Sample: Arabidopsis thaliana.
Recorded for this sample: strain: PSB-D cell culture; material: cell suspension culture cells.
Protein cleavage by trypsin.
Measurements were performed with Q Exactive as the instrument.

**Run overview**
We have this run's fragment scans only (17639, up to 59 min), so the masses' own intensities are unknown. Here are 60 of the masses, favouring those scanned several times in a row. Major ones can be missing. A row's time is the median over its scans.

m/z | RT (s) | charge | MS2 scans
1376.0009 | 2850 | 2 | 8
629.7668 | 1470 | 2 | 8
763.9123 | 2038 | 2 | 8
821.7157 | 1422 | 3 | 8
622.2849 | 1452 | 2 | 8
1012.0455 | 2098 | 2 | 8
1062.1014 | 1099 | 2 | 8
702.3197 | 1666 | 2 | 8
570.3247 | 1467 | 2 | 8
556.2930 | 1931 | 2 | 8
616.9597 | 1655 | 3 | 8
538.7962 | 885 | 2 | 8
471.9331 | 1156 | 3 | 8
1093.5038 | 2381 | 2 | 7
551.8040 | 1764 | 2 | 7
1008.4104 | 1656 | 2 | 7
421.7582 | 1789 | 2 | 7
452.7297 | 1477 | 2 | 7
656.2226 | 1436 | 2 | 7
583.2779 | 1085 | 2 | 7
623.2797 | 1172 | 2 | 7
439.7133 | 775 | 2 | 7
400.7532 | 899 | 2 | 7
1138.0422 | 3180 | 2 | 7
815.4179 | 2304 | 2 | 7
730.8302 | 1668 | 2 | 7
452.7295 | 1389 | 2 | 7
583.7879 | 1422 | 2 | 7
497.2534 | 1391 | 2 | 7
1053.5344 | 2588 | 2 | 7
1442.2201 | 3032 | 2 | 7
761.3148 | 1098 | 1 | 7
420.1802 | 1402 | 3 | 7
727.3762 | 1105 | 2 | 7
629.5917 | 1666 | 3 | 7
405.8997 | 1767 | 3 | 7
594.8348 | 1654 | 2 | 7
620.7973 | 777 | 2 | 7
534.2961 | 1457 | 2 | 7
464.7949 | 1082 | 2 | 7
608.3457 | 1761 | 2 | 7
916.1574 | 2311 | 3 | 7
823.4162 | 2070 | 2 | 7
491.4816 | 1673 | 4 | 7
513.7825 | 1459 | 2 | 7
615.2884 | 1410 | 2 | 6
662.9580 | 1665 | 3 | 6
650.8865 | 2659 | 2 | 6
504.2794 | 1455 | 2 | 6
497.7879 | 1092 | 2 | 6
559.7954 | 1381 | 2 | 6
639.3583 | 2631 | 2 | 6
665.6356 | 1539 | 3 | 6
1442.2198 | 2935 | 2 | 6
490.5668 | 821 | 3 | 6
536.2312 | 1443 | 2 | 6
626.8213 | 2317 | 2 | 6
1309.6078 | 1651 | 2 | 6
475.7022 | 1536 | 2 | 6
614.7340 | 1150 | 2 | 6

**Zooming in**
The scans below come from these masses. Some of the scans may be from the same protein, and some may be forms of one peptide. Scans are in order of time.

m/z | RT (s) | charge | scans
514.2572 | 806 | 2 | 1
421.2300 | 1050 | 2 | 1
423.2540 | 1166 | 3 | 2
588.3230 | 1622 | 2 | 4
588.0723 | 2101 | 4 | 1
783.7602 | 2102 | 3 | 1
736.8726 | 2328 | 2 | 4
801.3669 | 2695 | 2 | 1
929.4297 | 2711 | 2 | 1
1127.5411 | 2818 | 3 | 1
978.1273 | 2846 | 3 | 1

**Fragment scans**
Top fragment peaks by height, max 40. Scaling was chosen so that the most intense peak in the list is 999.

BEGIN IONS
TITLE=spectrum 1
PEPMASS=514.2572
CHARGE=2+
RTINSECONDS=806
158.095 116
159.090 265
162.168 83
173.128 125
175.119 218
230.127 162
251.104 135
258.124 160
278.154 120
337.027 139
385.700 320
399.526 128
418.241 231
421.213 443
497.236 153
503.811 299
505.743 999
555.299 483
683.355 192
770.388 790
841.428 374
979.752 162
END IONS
Shortlist:
* WASQHSGVR: 99%
Source protein: Acetyl-CoA carboxylase 2 (ACC2, F4I1L3)
Peak annotations: y1 at 175.119, y4 at 418.241, y5 at 555.299, y5(2+) at 278.154, y6 at 683.355, y7 at 770.388, y7(2+) at 385.700, y8 at 841.428, y8(2+) at 421.213, b2 at 258.124, y1-NH3 at 158.095, a2 at 230.127, p-NH3(2+) at 505.743, imm W at 159.090

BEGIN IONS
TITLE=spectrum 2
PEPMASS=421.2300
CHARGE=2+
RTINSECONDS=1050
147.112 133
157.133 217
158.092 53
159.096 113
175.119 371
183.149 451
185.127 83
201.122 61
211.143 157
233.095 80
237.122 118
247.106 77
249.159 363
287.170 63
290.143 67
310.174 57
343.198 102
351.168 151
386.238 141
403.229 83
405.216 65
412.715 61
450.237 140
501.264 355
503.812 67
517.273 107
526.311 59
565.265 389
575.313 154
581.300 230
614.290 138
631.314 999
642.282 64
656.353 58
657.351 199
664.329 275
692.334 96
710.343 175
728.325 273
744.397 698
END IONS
Shortlist:
* PLNNLDR: 99%
Source protein: Acetyl-CoA carboxylase 2 (ACC2, F4I1L3)
Peak annotations: y1 at 175.119, y2 at 290.143, y3 at 403.229, y4 at 517.273, y5 at 631.314, y6 at 744.397, b2 at 211.143, y1-NH3 at 158.092, y5-NH3 at 614.290, a2 at 183.149, p-NH3(2+) at 412.715

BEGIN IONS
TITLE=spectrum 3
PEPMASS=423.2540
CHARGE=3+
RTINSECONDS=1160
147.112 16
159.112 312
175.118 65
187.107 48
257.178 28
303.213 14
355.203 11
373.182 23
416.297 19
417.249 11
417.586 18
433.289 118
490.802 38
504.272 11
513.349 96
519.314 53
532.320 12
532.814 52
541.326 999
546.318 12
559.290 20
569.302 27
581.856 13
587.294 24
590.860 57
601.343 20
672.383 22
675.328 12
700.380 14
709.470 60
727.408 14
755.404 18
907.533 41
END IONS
Shortlist:
* SVTDRPVPIKR: 99%
Source protein: Acetyl-CoA carboxylase 2 (ACC2, F4I1L3)
Peak annotations: y1 at 175.118, y2 at 303.213, y3 at 416.297, y4 at 513.349, y4(2+) at 257.178, y6 at 709.470, y7(2+) at 433.289, y8(2+) at 490.802, y9(2+) at 541.326, y10(2+) at 590.860, b2 at 187.107, b7 at 755.404, y9-H2O(2+) at 532.320, y9-NH3(2+) at 532.814, y10-H2O(2+) at 581.856, a2 at 159.112, a7 at 727.408, p-H2O(3+) at 417.249, TDR internal at 373.182

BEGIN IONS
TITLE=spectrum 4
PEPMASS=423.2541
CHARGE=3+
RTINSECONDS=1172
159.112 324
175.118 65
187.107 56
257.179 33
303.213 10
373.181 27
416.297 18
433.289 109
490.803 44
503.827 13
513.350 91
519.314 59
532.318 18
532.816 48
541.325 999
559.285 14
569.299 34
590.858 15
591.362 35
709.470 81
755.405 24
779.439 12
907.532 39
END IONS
Same precursor as scan 3 and at about the same time. The peaks in common include scan 3's y3, y4, y4(2+), y6, y7(2+), y8(2+), y9(2+) and y10(2+).
Shortlist:
* SVTDRPVPIKR: 99%
Source protein: Acetyl-CoA carboxylase 2 (ACC2, F4I1L3)
Peak annotations: y1 at 175.118, y2 at 303.213, y3 at 416.297, y4 at 513.350, y4(2+) at 257.179, y6 at 709.470, y7(2+) at 433.289, y8(2+) at 490.803, y9(2+) at 541.325, y10(2+) at 590.858, b2 at 187.107, b5 at 559.285, b7 at 755.405, y9-H2O(2+) at 532.318, y9-NH3(2+) at 532.816, a2 at 159.112, TDR internal at 373.181

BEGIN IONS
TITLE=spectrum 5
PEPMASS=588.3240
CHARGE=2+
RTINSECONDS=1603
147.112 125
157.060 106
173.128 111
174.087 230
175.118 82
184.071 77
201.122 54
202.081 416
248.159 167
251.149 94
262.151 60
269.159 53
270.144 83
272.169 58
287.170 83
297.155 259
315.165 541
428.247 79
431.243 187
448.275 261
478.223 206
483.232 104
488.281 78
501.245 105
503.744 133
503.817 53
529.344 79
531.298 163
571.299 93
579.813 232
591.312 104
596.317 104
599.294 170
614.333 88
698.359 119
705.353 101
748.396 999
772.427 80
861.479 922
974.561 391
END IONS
Shortlist:
* NSLIYHSITK: 99%
Source protein: Acetyl-CoA carboxylase 2 (ACC2, F4I1L3) (or a close relative)
Peak annotations: y1 at 147.112, y2 at 248.159, y4 at 448.275, y6 at 748.396, y7 at 861.479, y7(2+) at 431.243, y8 at 974.561, y9(2+) at 531.298, b2 at 202.081, b3 at 315.165, b4 at 428.247, b5 at 591.312, b2-H2O at 184.071, b3-H2O at 297.155, a2 at 174.087, a3 at 287.170, p-NH3(2+) at 579.813, SL-CO internal at 173.128, SL internal at 201.122, IYHS internal at 501.245

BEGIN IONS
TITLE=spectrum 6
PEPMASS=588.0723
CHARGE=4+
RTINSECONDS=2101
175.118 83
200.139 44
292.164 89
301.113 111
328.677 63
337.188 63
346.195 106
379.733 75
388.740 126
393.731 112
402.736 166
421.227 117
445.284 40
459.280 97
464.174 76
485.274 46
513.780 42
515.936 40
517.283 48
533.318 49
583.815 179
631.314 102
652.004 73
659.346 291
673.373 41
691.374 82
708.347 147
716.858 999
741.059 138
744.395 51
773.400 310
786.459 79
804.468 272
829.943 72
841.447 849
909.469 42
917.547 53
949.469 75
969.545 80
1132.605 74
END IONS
Against scan 2, the neutral mass is about 1507.81 Da heavier. Shared peaks include that scan's y1, y5 and y6.
Shortlist:
* KGPLHGTLIN(+0.98)GQYKPLNNLDR: 99%
Source protein: Acetyl-CoA carboxylase 2 (ACC2, F4I1L3)
Peak annotations: y1 at 175.118, y5 at 631.314, y6 at 744.395, y7 at 841.447, y7(2+) at 421.227, y8 at 969.545, y8(2+) at 485.274, y9 at 1132.605, y11(2+) at 659.346, y12(2+) at 716.858, y13(2+) at 773.400, y13(3+) at 515.936, y14(2+) at 829.943, y17(3+) at 652.004, y20(3+) at 741.059, b5 at 533.318, b7(2+) at 346.195, b8 at 804.468, b8(2+) at 402.736, b9 at 917.547, b9(2+) at 459.280, y12-NH3(2+) at 708.347, b7-H2O at 673.373, b7-H2O(2+) at 337.188, b8-H2O at 786.459, b8-H2O(2+) at 393.731, p-NH3(4+) at 583.815, YK internal at 292.164, N(+0.98)GQ internal at 301.113, N(+0.98)GQY internal at 464.174

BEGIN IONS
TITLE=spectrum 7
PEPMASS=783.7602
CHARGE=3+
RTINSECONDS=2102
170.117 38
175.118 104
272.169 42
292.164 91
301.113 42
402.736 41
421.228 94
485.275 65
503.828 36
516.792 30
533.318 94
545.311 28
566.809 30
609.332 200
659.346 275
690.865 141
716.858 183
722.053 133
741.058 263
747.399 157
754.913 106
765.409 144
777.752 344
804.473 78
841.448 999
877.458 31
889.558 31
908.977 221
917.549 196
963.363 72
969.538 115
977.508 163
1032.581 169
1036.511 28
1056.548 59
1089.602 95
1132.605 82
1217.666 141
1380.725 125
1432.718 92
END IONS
Same neutral mass as scan 6, at another charge and at about the same time. Shared peaks include scan 6's y7, y7(2+), y8, y8(2+), y9, y11(2+), y12(2+) and y20(3+).
Shortlist:
* KGPLHGTLIN(+0.98)GQYKPLNNLDR: 99%
Source protein: Acetyl-CoA carboxylase 2 (ACC2, F4I1L3)
Peak annotations: y1 at 175.118, y7 at 841.448, y7(2+) at 421.228, y8 at 969.538, y8(2+) at 485.275, y9 at 1132.605, y9(2+) at 566.809, y11(2+) at 659.346, y12 at 1432.718, y12(2+) at 716.858, y16(2+) at 908.977, y17(2+) at 977.508, y19(3+) at 722.053, y20(3+) at 741.058, b5 at 533.318, b8 at 804.473, b8(2+) at 402.736, b9 at 917.549, b10 at 1032.581, b10(2+) at 516.792, b11 at 1089.602, b11(2+) at 545.311, b12 at 1217.666, b12(2+) at 609.332, b13 at 1380.725, b13(2+) at 690.865, b14(2+) at 754.913, a9 at 889.558, p-H2O(3+) at 777.752, YK internal at 292.164, N(+0.98)GQ internal at 301.113

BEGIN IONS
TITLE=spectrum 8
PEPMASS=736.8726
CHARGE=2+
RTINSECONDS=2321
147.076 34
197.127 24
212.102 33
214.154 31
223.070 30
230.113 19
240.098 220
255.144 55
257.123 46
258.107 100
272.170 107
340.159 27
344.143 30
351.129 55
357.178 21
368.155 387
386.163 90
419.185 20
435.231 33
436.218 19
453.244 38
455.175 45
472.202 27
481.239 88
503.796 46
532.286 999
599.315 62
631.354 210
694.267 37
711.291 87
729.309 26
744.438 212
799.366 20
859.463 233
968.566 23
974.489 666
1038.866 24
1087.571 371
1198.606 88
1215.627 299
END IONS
Shortlist:
* EQQIDDLVPYPR: 99%
Source protein: Acetyl-CoA carboxylase 2 (ACC2, F4I1L3)
Peak annotations: y2 at 272.170, y3 at 435.231, y4 at 532.286, y5 at 631.354, y6 at 744.438, y7 at 859.463, y8 at 974.489, y9 at 1087.571, y10 at 1215.627, b2 at 258.107, b3 at 386.163, b6 at 729.309, y2-NH3 at 255.144, y10-NH3 at 1198.606, y10-H2O(2+) at 599.315, b2-H2O at 240.098, b3-H2O at 368.155, b4-H2O at 481.239, b6-H2O at 711.291, a2 at 230.113, VP internal at 197.127, QQ internal at 257.123, IDD internal at 344.143, QIDD internal at 472.202

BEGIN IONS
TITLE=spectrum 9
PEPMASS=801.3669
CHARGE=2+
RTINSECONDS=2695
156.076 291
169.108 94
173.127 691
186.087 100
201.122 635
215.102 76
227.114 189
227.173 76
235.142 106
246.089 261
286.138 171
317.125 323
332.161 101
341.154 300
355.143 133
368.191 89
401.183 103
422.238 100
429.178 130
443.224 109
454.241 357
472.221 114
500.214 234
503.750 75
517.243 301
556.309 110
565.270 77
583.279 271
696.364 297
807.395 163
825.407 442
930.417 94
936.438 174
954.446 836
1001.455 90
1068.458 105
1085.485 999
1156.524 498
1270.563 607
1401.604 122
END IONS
Shortlist:
* SLMNAMEELELNAH: 99%
Source protein: Acetyl-CoA carboxylase 2 (ACC2, F4I1L3)
Peak annotations: y1 at 156.076, y2 at 227.114, y3 at 341.154, y4 at 454.241, y5 at 583.279, y6 at 696.364, y7 at 825.407, y8 at 954.446, y9 at 1085.485, y10 at 1156.524, y11 at 1270.563, y12 at 1401.604, b2 at 201.122, b3 at 332.161, b5 at 517.243, y5-H2O at 565.270, y7-H2O at 807.395, y8-H2O at 936.438, y9-NH3 at 1068.458, b4-NH3 at 429.178, b5-NH3 at 500.214, a2 at 173.127, NA internal at 186.087, MN internal at 246.089, MNA internal at 317.125

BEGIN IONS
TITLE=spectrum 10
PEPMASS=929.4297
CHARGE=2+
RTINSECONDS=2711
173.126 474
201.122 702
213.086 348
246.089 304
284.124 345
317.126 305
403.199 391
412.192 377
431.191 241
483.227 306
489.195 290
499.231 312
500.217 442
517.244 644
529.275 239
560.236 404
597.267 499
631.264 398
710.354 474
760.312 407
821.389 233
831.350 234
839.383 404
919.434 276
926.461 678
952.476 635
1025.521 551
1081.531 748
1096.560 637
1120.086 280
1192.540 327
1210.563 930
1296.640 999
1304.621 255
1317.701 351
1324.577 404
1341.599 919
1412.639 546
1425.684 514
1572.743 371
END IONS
Compared with scan 9, the neutral mass is about 256.13 Da heavier. Recurring here: that scan's b2 and b5. Shifted by that mass: that scan's y1 to 412.192 (y4 here), y2 to 483.227 (y5 here), y3 to 597.267 (y6 here), y4 to 710.354 (y7 here), y6 to 952.476 (y9 here).
Shortlist:
* SLMNAMEELELNAHNAA: 99%
Source protein: Acetyl-CoA carboxylase 2 (ACC2, F4I1L3)
Peak annotations: y4 at 412.192, y5 at 483.227, y6 at 597.267, y7 at 710.354, y8 at 839.383, y9 at 952.476, y10 at 1081.531, y11 at 1210.563, y12 at 1341.599, y13 at 1412.639, b2 at 201.122, b5 at 517.244, y8-H2O at 821.389, y11-H2O at 1192.540, y12-NH3 at 1324.577, b5-H2O at 499.231, b5-NH3 at 500.217, b6-NH3 at 631.264, a2 at 173.126, MN internal at 246.089, MNA internal at 317.126

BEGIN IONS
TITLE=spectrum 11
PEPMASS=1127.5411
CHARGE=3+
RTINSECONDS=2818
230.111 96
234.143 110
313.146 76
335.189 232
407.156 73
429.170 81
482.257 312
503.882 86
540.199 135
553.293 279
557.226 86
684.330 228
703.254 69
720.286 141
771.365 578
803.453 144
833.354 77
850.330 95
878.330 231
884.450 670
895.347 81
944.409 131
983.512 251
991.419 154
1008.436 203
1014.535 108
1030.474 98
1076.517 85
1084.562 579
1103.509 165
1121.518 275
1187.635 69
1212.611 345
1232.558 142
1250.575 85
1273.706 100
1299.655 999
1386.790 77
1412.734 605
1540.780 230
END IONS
Shortlist:
* QTTMNDGFLLQQGQDYQLSQTVLSMAFTSK: 99%
Source protein: Acetyl-CoA carboxylase 2 (ACC2, F4I1L3)
Peak annotations: y2 at 234.143, y3 at 335.189, y4 at 482.257, y5 at 553.293, y6 at 684.330, y7 at 771.365, y8 at 884.450, y9 at 983.512, y10 at 1084.562, y11 at 1212.611, y12 at 1299.655, y13 at 1412.734, y14 at 1540.780, b2 at 230.111, b8 at 895.347, b9 at 1008.436, b10 at 1121.518, b3-H2O at 313.146, b8-NH3 at 878.330, b9-NH3 at 991.419, b10-H2O at 1103.509, b11-NH3 at 1232.558, QGQD internal at 429.170

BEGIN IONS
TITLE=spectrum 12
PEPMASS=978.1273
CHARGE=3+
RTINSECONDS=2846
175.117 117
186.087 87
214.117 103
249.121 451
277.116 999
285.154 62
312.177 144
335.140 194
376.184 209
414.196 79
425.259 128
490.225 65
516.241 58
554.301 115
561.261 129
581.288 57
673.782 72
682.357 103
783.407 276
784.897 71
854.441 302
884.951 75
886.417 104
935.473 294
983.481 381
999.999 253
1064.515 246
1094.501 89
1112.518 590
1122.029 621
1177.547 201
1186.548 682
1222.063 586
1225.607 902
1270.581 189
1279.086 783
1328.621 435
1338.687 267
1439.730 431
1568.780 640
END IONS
Shortlist:
* FEVNAEDEETTVETILEEATQEIHR: 99%
Source protein: Acetyl-CoA carboxylase 2 (ACC2, F4I1L3)
Peak annotations: y1 at 175.117, y2 at 312.177, y3 at 425.259, y4 at 554.301, y5 at 682.357, y6 at 783.407, y7 at 854.441, y8 at 983.481, y9 at 1112.518, y10 at 1225.607, y11 at 1338.687, y12 at 1439.730, y13 at 1568.780, y13(2+) at 784.897, y15(2+) at 884.951, y16(2+) at 935.473, y17(2+) at 999.999, y18(2+) at 1064.515, y19(2+) at 1122.029, y20(2+) at 1186.548, y21(2+) at 1222.063, y22(2+) at 1279.086, y23(2+) at 1328.621, b2 at 277.116, b3 at 376.184, b4 at 490.225, b5 at 561.261, y20-H2O(2+) at 1177.547, y22-NH3(2+) at 1270.581, a2 at 249.121, NA internal at 186.087, VN internal at 214.117, VNA internal at 285.154, EVNA internal at 414.196

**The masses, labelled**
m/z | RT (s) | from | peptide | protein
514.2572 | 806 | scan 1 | WASQHSGVR | ACC2
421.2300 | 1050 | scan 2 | PLNNLDR | ACC2
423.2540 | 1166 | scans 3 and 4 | SVTDRPVPIKR | ACC2
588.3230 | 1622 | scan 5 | NSLIYHSITK | ACC2 (or a close relative)
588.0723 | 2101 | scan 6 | KGPLHGTLIN(+0.98)GQYKPLNNLDR | ACC2
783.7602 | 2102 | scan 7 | KGPLHGTLIN(+0.98)GQYKPLNNLDR | ACC2
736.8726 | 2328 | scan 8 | EQQIDDLVPYPR | ACC2
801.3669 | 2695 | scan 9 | SLMNAMEELELNAH | ACC2
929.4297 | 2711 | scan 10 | SLMNAMEELELNAHNAA | ACC2
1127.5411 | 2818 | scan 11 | QTTMNDGFLLQQGQDYQLSQTVLSMAFTSK | ACC2
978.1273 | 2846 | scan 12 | FEVNAEDEETTVETILEEATQEIHR | ACC2

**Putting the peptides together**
- Scans 1, 2, 3, 4, 5, 6, 7, 8, 9, 10, 11 and 12: 10 peptides of Acetyl-CoA carboxylase 2 (ACC2, F4I1L3). These scans cover residues 1395-1405, 1414-1443, 1448-1464, 1479-1490, 1492-1516, 1572-1602 and 1630-1638 of its 2355 residues. 1 of the peptides could also come from a close relative.